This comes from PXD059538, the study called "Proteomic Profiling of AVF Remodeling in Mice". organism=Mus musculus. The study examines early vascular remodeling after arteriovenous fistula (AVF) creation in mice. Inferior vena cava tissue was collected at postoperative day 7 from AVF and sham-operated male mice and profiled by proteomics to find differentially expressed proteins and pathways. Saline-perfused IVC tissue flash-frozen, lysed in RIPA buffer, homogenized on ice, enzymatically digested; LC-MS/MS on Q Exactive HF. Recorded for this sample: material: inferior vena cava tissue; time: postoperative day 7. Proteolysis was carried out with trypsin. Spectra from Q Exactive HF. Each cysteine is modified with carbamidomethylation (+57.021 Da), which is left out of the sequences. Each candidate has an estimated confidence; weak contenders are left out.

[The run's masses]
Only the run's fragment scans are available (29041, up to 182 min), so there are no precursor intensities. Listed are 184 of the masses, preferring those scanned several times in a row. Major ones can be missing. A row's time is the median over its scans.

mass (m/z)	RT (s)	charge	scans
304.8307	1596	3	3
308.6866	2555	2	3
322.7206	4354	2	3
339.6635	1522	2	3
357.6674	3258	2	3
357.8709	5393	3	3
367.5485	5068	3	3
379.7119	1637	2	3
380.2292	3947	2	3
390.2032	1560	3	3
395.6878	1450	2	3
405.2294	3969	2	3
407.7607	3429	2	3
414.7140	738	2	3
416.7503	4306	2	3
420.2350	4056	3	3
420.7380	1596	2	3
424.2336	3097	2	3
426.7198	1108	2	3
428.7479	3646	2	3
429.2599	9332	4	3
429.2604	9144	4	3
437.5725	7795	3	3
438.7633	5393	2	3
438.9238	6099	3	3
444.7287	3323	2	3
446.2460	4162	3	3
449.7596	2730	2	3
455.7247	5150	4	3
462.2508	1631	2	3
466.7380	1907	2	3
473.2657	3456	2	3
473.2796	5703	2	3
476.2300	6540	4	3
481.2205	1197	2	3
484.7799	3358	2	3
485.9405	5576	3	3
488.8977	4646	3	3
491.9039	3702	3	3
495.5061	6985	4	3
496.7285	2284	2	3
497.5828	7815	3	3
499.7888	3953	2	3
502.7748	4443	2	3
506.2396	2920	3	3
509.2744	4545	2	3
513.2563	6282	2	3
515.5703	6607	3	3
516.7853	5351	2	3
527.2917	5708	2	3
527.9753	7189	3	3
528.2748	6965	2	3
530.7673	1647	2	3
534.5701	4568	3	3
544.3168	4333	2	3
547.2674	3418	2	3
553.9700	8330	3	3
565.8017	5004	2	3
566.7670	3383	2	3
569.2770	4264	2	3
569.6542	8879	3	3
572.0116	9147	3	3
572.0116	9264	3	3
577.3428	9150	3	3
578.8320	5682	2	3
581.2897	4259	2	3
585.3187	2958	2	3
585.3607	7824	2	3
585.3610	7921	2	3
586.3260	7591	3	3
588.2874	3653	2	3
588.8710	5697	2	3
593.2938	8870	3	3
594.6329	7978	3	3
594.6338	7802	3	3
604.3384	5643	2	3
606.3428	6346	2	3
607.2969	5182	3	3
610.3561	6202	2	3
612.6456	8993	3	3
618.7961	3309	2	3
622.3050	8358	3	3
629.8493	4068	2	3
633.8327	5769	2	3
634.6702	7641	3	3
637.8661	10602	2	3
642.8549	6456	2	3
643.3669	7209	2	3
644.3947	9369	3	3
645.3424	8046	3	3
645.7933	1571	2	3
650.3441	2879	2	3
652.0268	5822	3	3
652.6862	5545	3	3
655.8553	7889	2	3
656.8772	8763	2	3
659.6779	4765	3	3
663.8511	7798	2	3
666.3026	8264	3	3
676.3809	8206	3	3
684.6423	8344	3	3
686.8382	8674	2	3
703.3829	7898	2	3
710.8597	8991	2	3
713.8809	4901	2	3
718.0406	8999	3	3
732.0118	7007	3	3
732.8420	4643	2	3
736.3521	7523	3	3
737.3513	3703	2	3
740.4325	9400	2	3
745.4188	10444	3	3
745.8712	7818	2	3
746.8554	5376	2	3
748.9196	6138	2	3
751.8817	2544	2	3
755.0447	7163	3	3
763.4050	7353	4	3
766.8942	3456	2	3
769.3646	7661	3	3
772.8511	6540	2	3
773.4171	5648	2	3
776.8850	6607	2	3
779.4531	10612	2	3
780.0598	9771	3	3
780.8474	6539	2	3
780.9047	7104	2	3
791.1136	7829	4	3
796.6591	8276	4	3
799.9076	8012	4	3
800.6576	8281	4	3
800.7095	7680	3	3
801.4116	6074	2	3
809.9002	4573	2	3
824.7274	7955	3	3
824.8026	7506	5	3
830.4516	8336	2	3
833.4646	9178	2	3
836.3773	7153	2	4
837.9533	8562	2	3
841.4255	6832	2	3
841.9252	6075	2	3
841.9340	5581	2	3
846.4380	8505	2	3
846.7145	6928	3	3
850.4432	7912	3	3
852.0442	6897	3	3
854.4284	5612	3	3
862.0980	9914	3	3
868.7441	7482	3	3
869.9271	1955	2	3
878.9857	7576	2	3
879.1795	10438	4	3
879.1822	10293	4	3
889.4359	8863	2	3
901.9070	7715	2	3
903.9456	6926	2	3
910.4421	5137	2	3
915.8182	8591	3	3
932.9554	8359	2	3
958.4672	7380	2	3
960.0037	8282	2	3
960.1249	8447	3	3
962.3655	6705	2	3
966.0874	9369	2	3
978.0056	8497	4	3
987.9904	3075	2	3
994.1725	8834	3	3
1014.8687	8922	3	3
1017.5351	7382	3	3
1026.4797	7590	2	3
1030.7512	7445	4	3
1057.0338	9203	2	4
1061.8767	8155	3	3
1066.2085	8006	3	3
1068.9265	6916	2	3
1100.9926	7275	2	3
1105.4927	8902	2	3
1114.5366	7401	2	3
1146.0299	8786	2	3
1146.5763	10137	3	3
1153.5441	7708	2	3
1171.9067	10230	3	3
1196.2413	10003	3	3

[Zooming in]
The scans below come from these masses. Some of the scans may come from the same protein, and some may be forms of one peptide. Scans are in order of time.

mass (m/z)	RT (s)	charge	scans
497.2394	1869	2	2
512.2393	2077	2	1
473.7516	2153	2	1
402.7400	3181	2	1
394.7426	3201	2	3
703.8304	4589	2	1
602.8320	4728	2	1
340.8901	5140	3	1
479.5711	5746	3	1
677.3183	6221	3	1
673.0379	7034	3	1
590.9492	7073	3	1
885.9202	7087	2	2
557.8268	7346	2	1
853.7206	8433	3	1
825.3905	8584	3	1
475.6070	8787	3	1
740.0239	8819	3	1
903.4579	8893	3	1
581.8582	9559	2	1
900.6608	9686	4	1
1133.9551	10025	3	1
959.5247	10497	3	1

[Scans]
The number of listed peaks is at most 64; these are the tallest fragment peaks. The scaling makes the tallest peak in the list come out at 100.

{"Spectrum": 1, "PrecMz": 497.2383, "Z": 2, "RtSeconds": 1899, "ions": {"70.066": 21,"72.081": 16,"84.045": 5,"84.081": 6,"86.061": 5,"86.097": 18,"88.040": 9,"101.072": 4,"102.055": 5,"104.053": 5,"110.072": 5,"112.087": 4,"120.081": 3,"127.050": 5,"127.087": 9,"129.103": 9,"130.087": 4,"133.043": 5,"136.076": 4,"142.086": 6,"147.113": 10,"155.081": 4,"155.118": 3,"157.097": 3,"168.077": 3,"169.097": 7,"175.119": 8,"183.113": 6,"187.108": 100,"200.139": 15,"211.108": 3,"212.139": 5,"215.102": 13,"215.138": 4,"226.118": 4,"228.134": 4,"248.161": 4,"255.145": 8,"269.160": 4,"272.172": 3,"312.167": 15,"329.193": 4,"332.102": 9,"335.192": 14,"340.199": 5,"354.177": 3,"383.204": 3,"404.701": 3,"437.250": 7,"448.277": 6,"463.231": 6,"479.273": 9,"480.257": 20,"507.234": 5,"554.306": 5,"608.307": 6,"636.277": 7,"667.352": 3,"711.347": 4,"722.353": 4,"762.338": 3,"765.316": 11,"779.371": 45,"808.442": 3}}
Suggested sequence: DVGNCISTK
Match confidence: 99%
Other contenders: none close
Peak identities: 147.113 y1, 248.161 y2, 335.192 y3, 448.277 y4, 608.307 y5, 722.353 y6, 779.371 y7, 215.102 b2, 129.103 y1-H2O, 130.087 y1-NH3, 762.338 y7-NH3, 88.040 a1, 187.108 a2, 157.097 internal VG, 332.102 internal GNC, 72.081 Imm-V, 84.081 Imm-K-NH3, 86.097 Imm-L/I, 133.043 Imm-C(cam)

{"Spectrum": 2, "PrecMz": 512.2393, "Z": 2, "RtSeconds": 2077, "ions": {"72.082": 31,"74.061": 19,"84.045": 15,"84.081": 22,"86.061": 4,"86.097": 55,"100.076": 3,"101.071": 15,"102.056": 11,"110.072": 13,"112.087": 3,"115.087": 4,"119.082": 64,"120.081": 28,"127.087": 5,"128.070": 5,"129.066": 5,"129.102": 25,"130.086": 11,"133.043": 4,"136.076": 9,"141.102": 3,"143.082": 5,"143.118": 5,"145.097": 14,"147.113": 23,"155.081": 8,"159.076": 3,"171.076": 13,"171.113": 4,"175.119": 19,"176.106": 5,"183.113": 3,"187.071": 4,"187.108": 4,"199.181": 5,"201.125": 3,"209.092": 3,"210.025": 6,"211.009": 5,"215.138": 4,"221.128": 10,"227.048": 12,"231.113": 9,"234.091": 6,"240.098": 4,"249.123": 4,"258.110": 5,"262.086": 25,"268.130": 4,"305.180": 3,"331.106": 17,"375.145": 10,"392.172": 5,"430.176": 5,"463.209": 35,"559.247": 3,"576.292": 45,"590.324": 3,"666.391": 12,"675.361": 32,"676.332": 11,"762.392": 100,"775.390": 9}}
Suggested sequence: TCSVIACGR
Match confidence: 99%
Other contenders: none close
Peak identities: 175.119 y1, 392.172 y3, 463.209 y4, 576.292 y5, 675.361 y6, 762.392 y7, 262.086 b2, 375.145 y3-NH3, 331.106 b3-H2O, 430.176 b4-H2O, 74.061 a1, 234.091 a2, 187.108 internal SV, 72.082 Imm-V, 86.097 Imm-L/I, 112.087 Imm-R-NH3, 133.043 Imm-C(cam)

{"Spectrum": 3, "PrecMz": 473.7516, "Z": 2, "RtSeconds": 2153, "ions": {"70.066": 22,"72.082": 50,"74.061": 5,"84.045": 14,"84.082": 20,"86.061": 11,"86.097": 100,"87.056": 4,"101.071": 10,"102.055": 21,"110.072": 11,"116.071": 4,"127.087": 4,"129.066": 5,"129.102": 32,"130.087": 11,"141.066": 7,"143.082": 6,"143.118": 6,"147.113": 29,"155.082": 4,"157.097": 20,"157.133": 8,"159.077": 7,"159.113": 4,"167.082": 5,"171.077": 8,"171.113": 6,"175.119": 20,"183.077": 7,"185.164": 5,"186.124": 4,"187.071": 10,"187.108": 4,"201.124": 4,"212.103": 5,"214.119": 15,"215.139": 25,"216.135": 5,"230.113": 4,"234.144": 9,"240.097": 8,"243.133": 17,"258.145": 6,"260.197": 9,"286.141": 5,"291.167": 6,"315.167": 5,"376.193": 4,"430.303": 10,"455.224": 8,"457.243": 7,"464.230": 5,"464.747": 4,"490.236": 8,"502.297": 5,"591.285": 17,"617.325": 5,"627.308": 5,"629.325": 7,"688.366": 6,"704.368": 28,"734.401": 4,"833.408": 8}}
Suggested sequence: LELTNSNR
Match confidence: 99%
Other contenders: none close
Peak identities: 175.119 y1, 376.193 y3, 490.236 y4, 591.285 y5, 704.368 y6, 833.408 y7, 243.133 b2, 215.139 a2, 464.747 precursor-H2O++, 74.061 Imm-T, 84.045 Imm-E-H2O, 86.097 Imm-L/I, 87.056 Imm-N, 102.055 Imm-E

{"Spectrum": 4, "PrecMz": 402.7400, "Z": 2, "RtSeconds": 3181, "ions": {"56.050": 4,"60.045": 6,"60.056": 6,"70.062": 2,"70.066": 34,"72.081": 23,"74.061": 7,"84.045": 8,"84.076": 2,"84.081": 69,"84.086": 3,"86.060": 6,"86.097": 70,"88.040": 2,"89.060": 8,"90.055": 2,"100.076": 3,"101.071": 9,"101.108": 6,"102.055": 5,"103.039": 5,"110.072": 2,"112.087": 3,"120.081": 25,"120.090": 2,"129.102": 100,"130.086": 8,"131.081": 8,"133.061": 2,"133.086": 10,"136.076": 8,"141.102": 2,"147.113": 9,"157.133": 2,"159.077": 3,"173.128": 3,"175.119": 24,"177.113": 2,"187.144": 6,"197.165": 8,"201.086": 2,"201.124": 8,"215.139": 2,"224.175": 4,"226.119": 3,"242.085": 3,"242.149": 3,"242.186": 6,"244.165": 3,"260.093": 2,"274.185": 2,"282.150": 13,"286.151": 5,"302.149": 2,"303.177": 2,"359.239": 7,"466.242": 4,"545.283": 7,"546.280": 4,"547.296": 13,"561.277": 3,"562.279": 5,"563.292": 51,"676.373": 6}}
Suggested sequence: KIAAM[Oxidation]VR
Match confidence: 85%
Other contenders: none close
Peak identities: 175.119 y1, 274.185 y2, 563.292 y5, 282.150 y5++, 676.373 y6, 242.186 b2, 224.175 b2-H2O, 101.108 a1, 72.081 Imm-V, 84.081 Imm-K-NH3, 86.097 Imm-L/I, 112.087 Imm-R-NH3

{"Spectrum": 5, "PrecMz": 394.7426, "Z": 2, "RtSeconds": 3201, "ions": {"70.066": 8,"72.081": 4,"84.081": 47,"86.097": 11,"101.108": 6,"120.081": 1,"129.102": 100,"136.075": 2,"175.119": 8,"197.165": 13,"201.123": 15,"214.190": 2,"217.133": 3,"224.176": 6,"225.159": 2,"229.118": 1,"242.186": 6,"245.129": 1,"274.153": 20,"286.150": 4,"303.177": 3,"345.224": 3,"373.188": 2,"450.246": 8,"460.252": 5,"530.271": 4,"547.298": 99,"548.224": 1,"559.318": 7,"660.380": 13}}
Relative to scan 4, the neutral mass is about 15.99 Da lighter. Recurring here: that scan's b2 and y1. Moved by the same mass, divided by the ion's charge: that scan's y5 to 547.298, y5++ to 274.153, y6 to 660.380.
Suggested sequence: KIAAMVR
Match confidence: 80%
Other contenders: none close
Peak identities: 175.119 y1, 547.298 y5, 274.153 y5++, 660.380 y6, 242.186 b2, 530.271 y5-NH3, 224.176 b2-H2O, 225.159 b2-NH3, 101.108 a1, 214.190 a2, 373.188 internal AAMV, 72.081 Imm-V, 84.081 Imm-K-NH3, 86.097 Imm-L/I

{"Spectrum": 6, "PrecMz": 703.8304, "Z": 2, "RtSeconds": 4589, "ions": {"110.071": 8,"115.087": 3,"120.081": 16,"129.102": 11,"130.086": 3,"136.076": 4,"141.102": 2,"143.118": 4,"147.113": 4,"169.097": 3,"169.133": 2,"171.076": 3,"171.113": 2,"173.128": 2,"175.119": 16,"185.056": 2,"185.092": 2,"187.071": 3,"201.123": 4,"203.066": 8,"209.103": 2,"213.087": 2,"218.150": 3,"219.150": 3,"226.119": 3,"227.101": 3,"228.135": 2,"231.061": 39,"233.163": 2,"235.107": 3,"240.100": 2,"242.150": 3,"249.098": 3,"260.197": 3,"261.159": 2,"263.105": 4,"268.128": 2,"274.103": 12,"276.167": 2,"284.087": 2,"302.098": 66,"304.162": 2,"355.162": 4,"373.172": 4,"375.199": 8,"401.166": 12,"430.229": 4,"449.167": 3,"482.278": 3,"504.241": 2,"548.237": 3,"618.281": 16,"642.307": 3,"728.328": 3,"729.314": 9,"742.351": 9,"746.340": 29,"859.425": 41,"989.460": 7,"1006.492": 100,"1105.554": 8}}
Suggested sequence: DDAVFLQNEAER
Match confidence: 99%
Other contenders: none close
Peak identities: 175.119 y1, 304.162 y2, 375.199 y3, 504.241 y4, 618.281 y5, 746.340 y6, 859.425 y7, 1006.492 y8, 1105.554 y9, 231.061 b2, 302.098 b3, 401.166 b4, 548.237 b5, 728.328 y6-H2O, 729.314 y6-NH3, 989.460 y8-NH3, 284.087 b3-H2O, 203.066 a2, 274.103 a3, 373.172 a4, 143.118 internal AV-CO, 171.113 internal AV, 187.071 internal DA, 233.163 internal FL-CO, 242.150 internal LQ, 261.159 internal FL, 120.081 Imm-F

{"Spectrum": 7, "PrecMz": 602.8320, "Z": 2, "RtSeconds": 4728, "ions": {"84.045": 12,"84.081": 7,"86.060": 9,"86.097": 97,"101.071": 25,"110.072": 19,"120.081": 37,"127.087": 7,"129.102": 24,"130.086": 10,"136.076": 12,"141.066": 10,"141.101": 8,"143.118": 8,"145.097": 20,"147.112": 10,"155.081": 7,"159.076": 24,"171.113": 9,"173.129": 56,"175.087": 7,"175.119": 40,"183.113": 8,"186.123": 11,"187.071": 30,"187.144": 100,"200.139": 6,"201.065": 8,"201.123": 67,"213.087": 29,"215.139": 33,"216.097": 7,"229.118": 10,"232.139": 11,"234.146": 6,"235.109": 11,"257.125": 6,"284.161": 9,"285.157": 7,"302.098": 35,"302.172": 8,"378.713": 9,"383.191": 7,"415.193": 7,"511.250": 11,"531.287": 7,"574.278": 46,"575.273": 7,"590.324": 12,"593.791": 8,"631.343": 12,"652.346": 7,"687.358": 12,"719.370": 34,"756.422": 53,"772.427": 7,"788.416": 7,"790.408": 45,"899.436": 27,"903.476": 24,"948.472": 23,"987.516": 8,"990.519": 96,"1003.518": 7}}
Suggested sequence: TLSLAENSLTR
Match confidence: 99%
Other contenders: none close
Peak identities: 175.119 y1, 590.324 y5, 719.370 y6, 790.408 y7, 903.476 y8, 990.519 y9, 215.139 b2, 302.172 b3, 284.161 b3-H2O, 187.144 a2, 84.045 Imm-E-H2O, 86.097 Imm-L/I

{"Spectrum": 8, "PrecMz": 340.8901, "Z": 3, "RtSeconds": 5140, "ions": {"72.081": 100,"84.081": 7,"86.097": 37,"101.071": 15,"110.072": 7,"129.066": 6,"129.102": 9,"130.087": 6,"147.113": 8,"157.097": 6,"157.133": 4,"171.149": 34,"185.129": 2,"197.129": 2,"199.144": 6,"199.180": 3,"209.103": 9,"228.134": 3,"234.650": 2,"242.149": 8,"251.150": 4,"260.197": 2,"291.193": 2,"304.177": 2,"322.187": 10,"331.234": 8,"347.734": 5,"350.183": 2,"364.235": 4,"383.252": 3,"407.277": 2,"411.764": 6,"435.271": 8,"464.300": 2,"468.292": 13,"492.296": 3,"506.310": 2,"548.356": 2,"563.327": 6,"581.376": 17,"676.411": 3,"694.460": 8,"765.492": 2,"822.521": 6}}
Suggested sequence: VVGALLHALK
Match confidence: 99%
Other contenders: none close
Peak identities: 147.113 y1, 260.197 y2, 331.234 y3, 468.292 y4, 234.650 y4++, 581.376 y5, 291.193 y5++, 694.460 y6, 347.734 y6++, 765.492 y7, 383.252 y7++, 822.521 y8, 411.764 y8++, 199.144 b2, 129.102 y1-H2O, 130.087 y1-NH3, 171.149 a2, 101.071 internal GA-CO, 129.066 internal GA, 157.097 internal VG, 157.133 internal AL-CO, 185.129 internal AL, 209.103 internal HA, 228.134 internal VGA, 242.149 internal GAL, 251.150 internal LH, 322.187 internal LHA, 364.235 internal LLH, 435.271 internal ALLH, 72.081 Imm-V, 84.081 Imm-K-NH3, 86.097 Imm-L/I, 110.072 Imm-H

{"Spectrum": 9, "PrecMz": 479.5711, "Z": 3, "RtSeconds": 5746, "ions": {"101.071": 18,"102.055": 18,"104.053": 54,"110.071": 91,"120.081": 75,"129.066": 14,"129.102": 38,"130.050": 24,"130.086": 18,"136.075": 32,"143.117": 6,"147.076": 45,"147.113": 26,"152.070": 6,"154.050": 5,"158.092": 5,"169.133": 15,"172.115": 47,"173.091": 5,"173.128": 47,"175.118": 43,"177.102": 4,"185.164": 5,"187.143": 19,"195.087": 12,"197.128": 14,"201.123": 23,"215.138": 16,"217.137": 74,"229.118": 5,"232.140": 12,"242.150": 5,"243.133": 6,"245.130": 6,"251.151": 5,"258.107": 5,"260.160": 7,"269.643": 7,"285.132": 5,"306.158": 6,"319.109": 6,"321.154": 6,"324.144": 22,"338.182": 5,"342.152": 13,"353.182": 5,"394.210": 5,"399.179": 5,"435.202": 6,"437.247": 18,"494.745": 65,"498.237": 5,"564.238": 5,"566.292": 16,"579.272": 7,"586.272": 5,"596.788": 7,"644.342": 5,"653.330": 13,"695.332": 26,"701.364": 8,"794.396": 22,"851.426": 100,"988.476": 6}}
Suggested sequence: MLGFHGVEEVYR
Match confidence: 99%
Other contenders: none close
Peak identities: 175.118 y1, 338.182 y2, 437.247 y3, 566.292 y4, 695.332 y5, 794.396 y6, 851.426 y7, 988.476 y8, 494.745 y8++, 596.788 y10++, 653.330 y11++, 245.130 b2, 586.272 b5, 158.092 y1-NH3, 321.154 y2-NH3, 217.137 a2, 195.087 internal HG, 201.123 internal VE-CO, 229.118 internal VE, 285.132 internal FH, 342.152 internal GFH, 102.055 Imm-E, 104.053 Imm-M, 110.071 Imm-H, 120.081 Imm-F, 136.075 Imm-Y

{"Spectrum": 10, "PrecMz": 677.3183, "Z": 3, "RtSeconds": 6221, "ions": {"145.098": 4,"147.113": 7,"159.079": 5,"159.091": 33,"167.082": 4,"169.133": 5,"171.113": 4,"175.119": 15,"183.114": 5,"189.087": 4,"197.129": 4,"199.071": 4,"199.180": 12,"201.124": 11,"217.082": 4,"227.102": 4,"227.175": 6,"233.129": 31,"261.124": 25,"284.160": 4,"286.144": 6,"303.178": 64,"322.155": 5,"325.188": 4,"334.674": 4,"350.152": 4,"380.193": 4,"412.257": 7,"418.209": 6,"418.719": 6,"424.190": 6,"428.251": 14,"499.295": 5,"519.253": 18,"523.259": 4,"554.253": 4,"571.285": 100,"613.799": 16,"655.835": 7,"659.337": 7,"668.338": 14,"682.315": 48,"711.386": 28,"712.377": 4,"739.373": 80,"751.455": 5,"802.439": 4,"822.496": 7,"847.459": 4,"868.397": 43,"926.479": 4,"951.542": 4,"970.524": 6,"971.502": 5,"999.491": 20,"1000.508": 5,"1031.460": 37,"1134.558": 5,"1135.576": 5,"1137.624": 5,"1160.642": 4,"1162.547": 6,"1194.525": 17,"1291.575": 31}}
Suggested sequence: REGIDPAPYYWYTDQR
Match confidence: 99%
Other contenders: none close
Peak identities: 175.119 y1, 303.178 y2, 418.209 y3, 519.253 y4, 682.315 y5, 868.397 y6, 1031.460 y7, 1194.525 y8, 1291.575 y9, 571.285 b5, 286.144 b5++, 668.338 b6, 334.674 b6++, 739.373 b7, 418.719 b8++, 999.491 b9, 1162.547 b10, 554.253 b5-NH3, 971.502 a9, 1134.558 a10, 171.113 internal GI, 189.087 internal TD-CO, 199.071 internal TD-H2O, 217.082 internal TD, 233.129 internal PY-CO, 261.124 internal PY, 322.155 internal YW-CO, 350.152 internal YW, 424.190 internal PYY, 159.091 Imm-W

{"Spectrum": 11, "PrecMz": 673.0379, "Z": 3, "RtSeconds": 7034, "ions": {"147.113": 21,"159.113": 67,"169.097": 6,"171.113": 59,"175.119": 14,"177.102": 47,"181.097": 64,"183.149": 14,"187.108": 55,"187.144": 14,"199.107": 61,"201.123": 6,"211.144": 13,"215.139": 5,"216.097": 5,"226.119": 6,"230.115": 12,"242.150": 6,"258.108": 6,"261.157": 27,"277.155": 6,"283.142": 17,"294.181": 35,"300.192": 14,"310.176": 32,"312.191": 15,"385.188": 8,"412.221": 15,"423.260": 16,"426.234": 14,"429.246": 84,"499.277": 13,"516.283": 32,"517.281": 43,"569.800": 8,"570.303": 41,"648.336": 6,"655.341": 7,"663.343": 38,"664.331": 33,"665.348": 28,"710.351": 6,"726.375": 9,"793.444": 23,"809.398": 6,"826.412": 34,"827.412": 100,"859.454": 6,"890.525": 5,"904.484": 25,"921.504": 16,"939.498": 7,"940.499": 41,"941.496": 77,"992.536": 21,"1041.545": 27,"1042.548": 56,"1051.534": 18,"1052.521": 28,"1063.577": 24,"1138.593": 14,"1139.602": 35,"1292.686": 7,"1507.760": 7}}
Suggested sequence: SVLPISQTQAAQEGALLYK
Match confidence: 99%
Other contenders: none close
Peak identities: 147.113 y1, 310.176 y2, 423.260 y3, 793.444 y7, 921.504 y8, 992.536 y9, 1063.577 y10, 1292.686 y12, 1507.760 y14, 859.454 y16++, 187.108 b2, 300.192 b3, 904.484 y8-NH3, 169.097 b2-H2O, 159.113 a2, 242.150 internal GAL, 258.108 internal EGA, 426.234 internal PISQ, 655.341 internal PISQTQ

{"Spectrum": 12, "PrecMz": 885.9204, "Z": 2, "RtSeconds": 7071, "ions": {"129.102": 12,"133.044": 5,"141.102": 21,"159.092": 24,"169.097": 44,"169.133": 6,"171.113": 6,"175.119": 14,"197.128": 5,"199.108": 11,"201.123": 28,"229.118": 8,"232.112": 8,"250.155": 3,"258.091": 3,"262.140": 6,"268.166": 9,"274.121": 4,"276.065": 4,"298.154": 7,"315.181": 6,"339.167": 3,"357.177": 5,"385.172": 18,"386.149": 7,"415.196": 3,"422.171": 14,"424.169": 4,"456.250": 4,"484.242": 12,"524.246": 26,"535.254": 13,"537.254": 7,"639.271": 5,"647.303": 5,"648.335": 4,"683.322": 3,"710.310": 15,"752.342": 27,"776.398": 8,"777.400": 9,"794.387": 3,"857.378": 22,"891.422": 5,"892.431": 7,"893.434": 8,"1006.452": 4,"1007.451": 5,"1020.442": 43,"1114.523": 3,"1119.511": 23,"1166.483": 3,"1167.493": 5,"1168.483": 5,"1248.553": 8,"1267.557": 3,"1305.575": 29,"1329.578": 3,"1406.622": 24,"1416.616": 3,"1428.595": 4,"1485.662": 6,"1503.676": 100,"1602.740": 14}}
Suggested sequence: APVPTGEVYFADSFDR
Match confidence: 99%
Other contenders: none close
Peak identities: 175.119 y1, 524.246 y4, 639.271 y5, 710.310 y6, 857.378 y7, 1020.442 y8, 1119.511 y9, 1248.553 y10, 1305.575 y11, 1406.622 y12, 1503.676 y13, 752.342 y13++, 1602.740 y14, 169.097 b2, 268.166 b3, 1485.662 y13-H2O, 250.155 b3-H2O, 141.102 a2, 169.133 internal PV-CO, 171.113 internal PT-CO, 197.128 internal PV, 199.108 internal PT, 201.123 internal EV-CO, 229.118 internal EV, 385.172 internal PTGE, 484.242 internal PTGEV, 647.303 internal PTGEVY

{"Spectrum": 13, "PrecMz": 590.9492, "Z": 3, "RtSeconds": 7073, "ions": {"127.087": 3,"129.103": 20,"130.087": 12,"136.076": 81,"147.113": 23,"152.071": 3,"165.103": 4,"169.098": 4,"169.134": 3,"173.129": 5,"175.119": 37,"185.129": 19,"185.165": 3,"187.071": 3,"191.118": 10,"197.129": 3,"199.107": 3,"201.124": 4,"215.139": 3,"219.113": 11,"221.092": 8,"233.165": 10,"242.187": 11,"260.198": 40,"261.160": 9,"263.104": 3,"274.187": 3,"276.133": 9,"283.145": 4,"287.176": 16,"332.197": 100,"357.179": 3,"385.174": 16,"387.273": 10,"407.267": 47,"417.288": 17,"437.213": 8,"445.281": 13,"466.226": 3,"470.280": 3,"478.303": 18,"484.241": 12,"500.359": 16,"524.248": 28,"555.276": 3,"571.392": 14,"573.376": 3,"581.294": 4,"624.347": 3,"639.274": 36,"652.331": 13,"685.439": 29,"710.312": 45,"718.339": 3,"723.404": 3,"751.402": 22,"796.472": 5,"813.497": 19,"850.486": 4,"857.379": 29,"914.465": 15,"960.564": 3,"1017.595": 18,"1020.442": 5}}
Same neutral mass as scan 12, in a different charge state and at about the same time. Recurring here: that scan's b2, y1, y4, y5, y6, y7 and y8.
Suggested sequence: APVPTGEVYFADSFDR
Match confidence: 99%
Other contenders: none close
Peak identities: 175.119 y1, 437.213 y3, 219.113 y3++, 524.248 y4, 639.274 y5, 710.312 y6, 857.379 y7, 1020.442 y8, 169.098 b2, 652.331 b7, 751.402 b8, 914.465 b9, 723.404 a8, 385.174 internal PTGE, 484.241 internal PTGEV, 581.294 internal PVPTGE, 136.076 Imm-Y

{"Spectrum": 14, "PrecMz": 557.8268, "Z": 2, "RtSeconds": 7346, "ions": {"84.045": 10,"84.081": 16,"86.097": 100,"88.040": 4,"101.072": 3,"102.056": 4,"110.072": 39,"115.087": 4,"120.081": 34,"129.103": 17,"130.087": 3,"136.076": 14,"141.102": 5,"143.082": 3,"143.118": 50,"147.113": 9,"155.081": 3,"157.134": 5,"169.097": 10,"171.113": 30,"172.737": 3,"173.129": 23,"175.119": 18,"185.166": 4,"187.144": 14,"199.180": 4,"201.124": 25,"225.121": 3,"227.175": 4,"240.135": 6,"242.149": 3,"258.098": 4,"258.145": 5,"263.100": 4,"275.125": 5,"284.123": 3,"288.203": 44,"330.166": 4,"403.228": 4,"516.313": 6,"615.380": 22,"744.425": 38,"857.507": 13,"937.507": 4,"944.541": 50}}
Suggested sequence: AVSLEVLDLR
Match confidence: 99%
Other contenders: none close
Peak identities: 175.119 y1, 288.203 y2, 403.228 y3, 516.313 y4, 615.380 y5, 744.425 y6, 857.507 y7, 944.541 y8, 171.113 b2, 258.145 b3, 240.135 b3-H2O, 143.118 a2, 173.129 internal SL-CO, 201.124 internal SL, 330.166 internal SLE, 84.045 Imm-E-H2O, 86.097 Imm-L/I, 88.040 Imm-D, 102.056 Imm-E

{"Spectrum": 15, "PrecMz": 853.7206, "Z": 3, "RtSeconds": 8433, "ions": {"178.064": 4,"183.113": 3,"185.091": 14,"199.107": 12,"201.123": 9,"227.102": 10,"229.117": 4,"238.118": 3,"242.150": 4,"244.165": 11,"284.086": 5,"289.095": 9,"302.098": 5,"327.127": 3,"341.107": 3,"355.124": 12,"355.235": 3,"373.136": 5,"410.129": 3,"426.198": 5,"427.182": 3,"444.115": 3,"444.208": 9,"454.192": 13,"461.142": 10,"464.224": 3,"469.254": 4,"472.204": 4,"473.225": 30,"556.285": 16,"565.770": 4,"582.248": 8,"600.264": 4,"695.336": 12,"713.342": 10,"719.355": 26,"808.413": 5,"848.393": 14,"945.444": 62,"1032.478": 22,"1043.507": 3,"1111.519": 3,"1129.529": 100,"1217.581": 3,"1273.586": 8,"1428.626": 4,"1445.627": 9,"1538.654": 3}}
Suggested sequence: EGDAVQLLCQGDGSPSPEYSFFR
Match confidence: 99%
Other contenders: none close
Peak identities: 469.254 y3, 556.285 y4, 719.355 y5, 848.393 y6, 945.444 y7, 473.225 y7++, 1032.478 y8, 1129.529 y9, 1273.586 y11, 1445.627 y13, 302.098 b3, 373.136 b4, 472.204 b5, 600.264 b6, 713.342 b7, 464.224 y7-H2O++, 1111.519 y9-H2O, 1428.626 y13-NH3, 284.086 b3-H2O, 355.124 b4-H2O, 454.192 b5-H2O, 582.248 b6-H2O, 695.336 b7-H2O, 808.413 b8-H2O, 444.208 a5, 185.091 internal SP, 199.107 internal PE-CO, 227.102 internal PE, 242.150 internal QL, 289.095 internal CQ, 355.235 internal QLL, 461.142 internal CQGD

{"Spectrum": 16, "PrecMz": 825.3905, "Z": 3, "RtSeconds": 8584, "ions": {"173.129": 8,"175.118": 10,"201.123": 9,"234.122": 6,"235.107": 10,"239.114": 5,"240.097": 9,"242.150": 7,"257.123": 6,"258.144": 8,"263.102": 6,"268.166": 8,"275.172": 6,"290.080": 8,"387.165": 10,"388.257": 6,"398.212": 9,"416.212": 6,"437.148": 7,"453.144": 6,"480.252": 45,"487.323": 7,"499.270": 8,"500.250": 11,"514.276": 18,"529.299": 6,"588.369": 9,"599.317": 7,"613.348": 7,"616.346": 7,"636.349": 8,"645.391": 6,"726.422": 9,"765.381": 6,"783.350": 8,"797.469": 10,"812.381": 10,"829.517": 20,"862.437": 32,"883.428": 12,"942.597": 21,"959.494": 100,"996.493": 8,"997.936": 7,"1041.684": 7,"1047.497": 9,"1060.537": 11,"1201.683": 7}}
Suggested sequence: LSTNLSFSCFEQTPPENSFLR
Match confidence: 90%
Other contenders: none close
Peak identities: 175.118 y1, 636.349 y5, 765.381 y6, 862.437 y7, 959.494 y8, 480.252 y8++, 1060.537 y9, 201.123 b2, 416.212 b4, 529.299 b5, 173.129 a2, 235.107 internal SF, 437.148 internal CFE

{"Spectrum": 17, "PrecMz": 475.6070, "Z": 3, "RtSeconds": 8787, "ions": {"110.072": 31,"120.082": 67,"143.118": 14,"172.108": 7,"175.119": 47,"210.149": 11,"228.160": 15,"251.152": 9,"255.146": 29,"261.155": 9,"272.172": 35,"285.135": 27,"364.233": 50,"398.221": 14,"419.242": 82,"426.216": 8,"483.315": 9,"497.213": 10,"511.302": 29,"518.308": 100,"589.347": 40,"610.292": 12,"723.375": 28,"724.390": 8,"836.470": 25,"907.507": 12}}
Suggested sequence: LLHFPDLAVFPR
Match confidence: 99%
Other contenders: none close
Peak identities: 175.119 y1, 272.172 y2, 419.242 y3, 518.308 y4, 589.347 y5, 364.233 b3, 511.302 b4, 723.375 b6, 836.470 b7, 907.507 b8, 255.146 y2-NH3, 251.152 internal LH, 285.135 internal HF, 398.221 internal LHF, 497.213 internal HFPD, 110.072 Imm-H, 120.082 Imm-F

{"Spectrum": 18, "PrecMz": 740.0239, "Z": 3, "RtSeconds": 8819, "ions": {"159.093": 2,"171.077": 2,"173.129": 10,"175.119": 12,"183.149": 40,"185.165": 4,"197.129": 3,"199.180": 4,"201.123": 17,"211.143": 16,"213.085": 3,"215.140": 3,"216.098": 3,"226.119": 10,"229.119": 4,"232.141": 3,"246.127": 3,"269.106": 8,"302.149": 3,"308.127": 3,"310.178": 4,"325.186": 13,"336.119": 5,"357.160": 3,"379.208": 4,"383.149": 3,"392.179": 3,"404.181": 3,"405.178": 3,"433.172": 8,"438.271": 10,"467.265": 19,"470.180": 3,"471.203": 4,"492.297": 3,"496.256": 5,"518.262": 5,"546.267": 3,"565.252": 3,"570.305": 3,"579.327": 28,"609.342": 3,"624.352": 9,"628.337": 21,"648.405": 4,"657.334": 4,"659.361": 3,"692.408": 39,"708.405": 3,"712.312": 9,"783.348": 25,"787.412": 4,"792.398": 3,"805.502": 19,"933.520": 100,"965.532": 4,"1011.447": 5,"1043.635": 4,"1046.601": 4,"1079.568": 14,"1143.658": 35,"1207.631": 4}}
Suggested sequence: MHNSLEAPMQNCIISIFGR
Match confidence: 99%
Other contenders: none close
Peak identities: 175.119 y1, 232.141 y2, 379.208 y3, 492.297 y4, 579.327 y5, 692.408 y6, 805.502 y7, 965.532 y8, 1079.568 y9, 1207.631 y10, 269.106 b2, 383.149 b3, 470.180 b4, 712.312 b6, 783.348 b7, 392.179 b7++, 1011.447 b9, 565.252 b5-H2O, 357.160 internal PMQ, 471.203 internal PMQN

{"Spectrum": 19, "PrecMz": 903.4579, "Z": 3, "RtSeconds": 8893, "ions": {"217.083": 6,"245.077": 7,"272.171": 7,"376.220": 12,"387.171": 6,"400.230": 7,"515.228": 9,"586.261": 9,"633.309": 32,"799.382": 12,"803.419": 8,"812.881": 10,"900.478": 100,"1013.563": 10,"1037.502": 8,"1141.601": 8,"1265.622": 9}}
Suggested sequence: PGSHSQQTTLLDLMDALPSSGPVTQK
Match confidence: 90%
Other contenders: none close
Peak identities: 376.220 y3, 803.419 y8, 900.478 y9, 1013.563 y10, 1037.502 b10, 1265.622 b12, 633.309 b12++, 812.881 b15++

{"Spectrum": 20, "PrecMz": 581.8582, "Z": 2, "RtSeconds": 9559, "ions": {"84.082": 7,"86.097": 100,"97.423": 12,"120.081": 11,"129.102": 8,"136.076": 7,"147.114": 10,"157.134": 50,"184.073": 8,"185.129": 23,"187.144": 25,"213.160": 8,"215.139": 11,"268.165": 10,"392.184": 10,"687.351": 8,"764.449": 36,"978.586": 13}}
Suggested sequence: ALTLLDYLIK
Match confidence: 45%
Other contenders: ALTLLDYLLK (prob. 45%)
The sequence fits with Ile and with Leu.
Peak identities under the best match: 147.114 y1, 764.449 y6, 978.586 y8, 185.129 b2, 129.102 y1-H2O, 268.165 b3-H2O, 157.134 a2, 187.144 internal LT-CO, 215.139 internal LT, 392.184 internal LDY, 84.082 Imm-K-NH3, 86.097 Imm-L/I, 136.076 Imm-Y

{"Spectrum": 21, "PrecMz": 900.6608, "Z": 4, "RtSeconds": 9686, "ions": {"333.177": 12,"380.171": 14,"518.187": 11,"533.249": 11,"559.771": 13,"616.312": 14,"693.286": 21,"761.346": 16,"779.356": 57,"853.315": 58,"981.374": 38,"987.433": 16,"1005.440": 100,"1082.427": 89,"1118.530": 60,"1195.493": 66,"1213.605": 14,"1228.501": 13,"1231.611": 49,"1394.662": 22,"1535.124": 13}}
Suggested sequence: HPYFYAPELLYYAEQYNEILTQCCAEADK
Match confidence: 90%
Other contenders: none close
Peak identities: 333.177 y3, 533.249 y5, 693.286 y6, 853.315 y7, 981.374 y8, 1082.427 y9, 1195.493 y10, 779.356 b6, 1005.440 b8, 1118.530 b9, 559.771 b9++, 1231.611 b10, 616.312 b10++, 1394.662 b11, 380.171 b3-H2O, 761.346 b6-H2O, 987.433 b8-H2O, 1213.605 b10-H2O

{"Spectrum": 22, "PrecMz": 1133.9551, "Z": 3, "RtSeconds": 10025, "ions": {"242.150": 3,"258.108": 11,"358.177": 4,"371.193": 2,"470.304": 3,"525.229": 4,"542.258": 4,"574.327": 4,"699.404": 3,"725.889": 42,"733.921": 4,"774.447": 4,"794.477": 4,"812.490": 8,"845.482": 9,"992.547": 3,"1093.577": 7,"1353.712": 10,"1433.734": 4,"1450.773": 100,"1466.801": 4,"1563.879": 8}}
Suggested sequence: VLGSLQTLLLQDNALQELPPYTFASLASLQR
Match confidence: 90%
Other contenders: none close
Peak identities: 574.327 y5, 774.447 y7, 845.482 y8, 992.547 y9, 1353.712 y12, 1450.773 y13, 725.889 y13++, 1563.879 y14, 470.304 b5, 699.404 b7, 812.490 b8, 1466.801 b14, 1433.734 y13-NH3, 794.477 b8-H2O, 242.150 internal LQ, 258.108 internal QE, 358.177 internal PPY, 371.193 internal LQE

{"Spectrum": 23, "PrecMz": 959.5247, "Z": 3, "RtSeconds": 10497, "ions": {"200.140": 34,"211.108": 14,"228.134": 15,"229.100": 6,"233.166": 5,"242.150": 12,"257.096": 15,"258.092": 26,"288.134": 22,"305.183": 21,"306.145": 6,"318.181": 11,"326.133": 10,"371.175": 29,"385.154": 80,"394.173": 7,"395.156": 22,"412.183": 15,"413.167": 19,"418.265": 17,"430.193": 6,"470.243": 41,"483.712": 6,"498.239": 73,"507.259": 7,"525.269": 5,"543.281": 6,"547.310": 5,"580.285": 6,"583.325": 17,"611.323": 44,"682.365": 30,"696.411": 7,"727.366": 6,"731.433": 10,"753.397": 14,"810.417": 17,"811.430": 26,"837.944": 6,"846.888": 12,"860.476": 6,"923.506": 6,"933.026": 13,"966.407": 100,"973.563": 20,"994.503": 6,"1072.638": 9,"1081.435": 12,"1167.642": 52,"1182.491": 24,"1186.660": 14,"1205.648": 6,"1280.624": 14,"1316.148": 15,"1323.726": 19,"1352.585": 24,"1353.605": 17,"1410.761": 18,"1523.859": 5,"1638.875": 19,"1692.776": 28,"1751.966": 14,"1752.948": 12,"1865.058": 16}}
Suggested sequence: QVDSLPCLVLLDLSHNVLEALELGTK
Match confidence: 90%
Other contenders: none close
Peak identities: 305.183 y3, 418.265 y4, 547.310 y5, 731.433 y7, 860.476 y8, 973.563 y9, 1072.638 y10, 1186.660 y11, 1323.726 y12, 1410.761 y13, 1523.859 y14, 1638.875 y15, 1751.966 y16, 1865.058 y17, 933.026 y17++, 1167.642 y21++, 228.134 b2, 430.193 b4, 543.281 b5, 811.430 y15-NH3++, 211.108 b2-NH3, 326.133 b3-NH3, 412.183 b4-H2O, 413.167 b4-NH3, 525.269 b5-H2O, 994.503 b9-H2O, 200.140 a2, 371.175 internal LPC, 470.243 internal PCLV, 583.325 internal PCLVL, 696.411 internal PCLVLL

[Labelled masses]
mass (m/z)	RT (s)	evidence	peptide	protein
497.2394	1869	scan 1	DVGNCISTK	Epb42
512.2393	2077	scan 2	TCSVIACGR	Mbl1
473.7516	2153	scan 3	LELTNSNR	Epb42
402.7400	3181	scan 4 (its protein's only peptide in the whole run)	KIAAM[Oxidation]VR	Dnah11 (rests on one peptide)
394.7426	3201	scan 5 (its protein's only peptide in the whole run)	KIAAMVR (uncertain)	Dnah11, if the peptide is right (rests on one peptide)
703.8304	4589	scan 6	DDAVFLQNEAER	Epb42
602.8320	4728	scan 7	TLSLAENSLTR	Lrrc32
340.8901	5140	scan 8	VVGALLHALK	Epb42
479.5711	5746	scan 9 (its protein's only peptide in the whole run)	MLGFHGVEEVYR	Scara5 (rests on one peptide)
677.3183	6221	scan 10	REGIDPAPYYWYTDQR	Nars1
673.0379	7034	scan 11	SVLPISQTQAAQEGALLYK	Epb42
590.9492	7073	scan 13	APVPTGEVYFADSFDR	Canx
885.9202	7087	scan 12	APVPTGEVYFADSFDR	Canx
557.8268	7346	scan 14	AVSLEVLDLR	Lrrc32
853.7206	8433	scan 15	EGDAVQLLCQGDGSPSPEYSFFR	Bcam
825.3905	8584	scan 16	LSTNLSFSCFEQTPPENSFLR	Epb42
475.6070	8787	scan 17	LLHFPDLAVFPR	Lrrc32
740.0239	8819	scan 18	MHNSLEAPMQNCIISIFGR	Epb42
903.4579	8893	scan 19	PGSHSQQTTLLDLMDALPSSGPVTQK	Epn2
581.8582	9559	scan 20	ALTLLDYLIK (I or L uncertain)	Epn2 (or a close relative)
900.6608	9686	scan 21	HPYFYAPELLYYAEQYNEILTQCCAEADK	Alb
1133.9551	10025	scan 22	VLGSLQTLLLQDNALQELPPYTFASLASLQR	Lrrc32
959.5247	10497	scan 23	QVDSLPCLVLLDLSHNVLEALELGTK	Lrrc32

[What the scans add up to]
- Scans 1, 3, 6, 8, 11, 16 and 18: 7 peptides of Protein 4.2 (Epb42, P49222). These scans cover residues 144-155, 214-223, 226-244, 404-411, 413-421, 543-563 and 610-628 of its 691 residues.
- Scans 7, 14, 17, 22 and 23: 5 peptides of Transforming growth factor beta activator LRRC32 (Lrrc32, G3XA59). These scans cover residues 154-164, 256-267, 359-415 and 536-545 of its 663 residues.
- Scans 19 and 20: 2 peptides of Epsin-2 (Epn2, Q8CHU3). These scans cover residues 77-86 and 286-311 of its 595 residues. 1 of the peptides could also come from a close relative.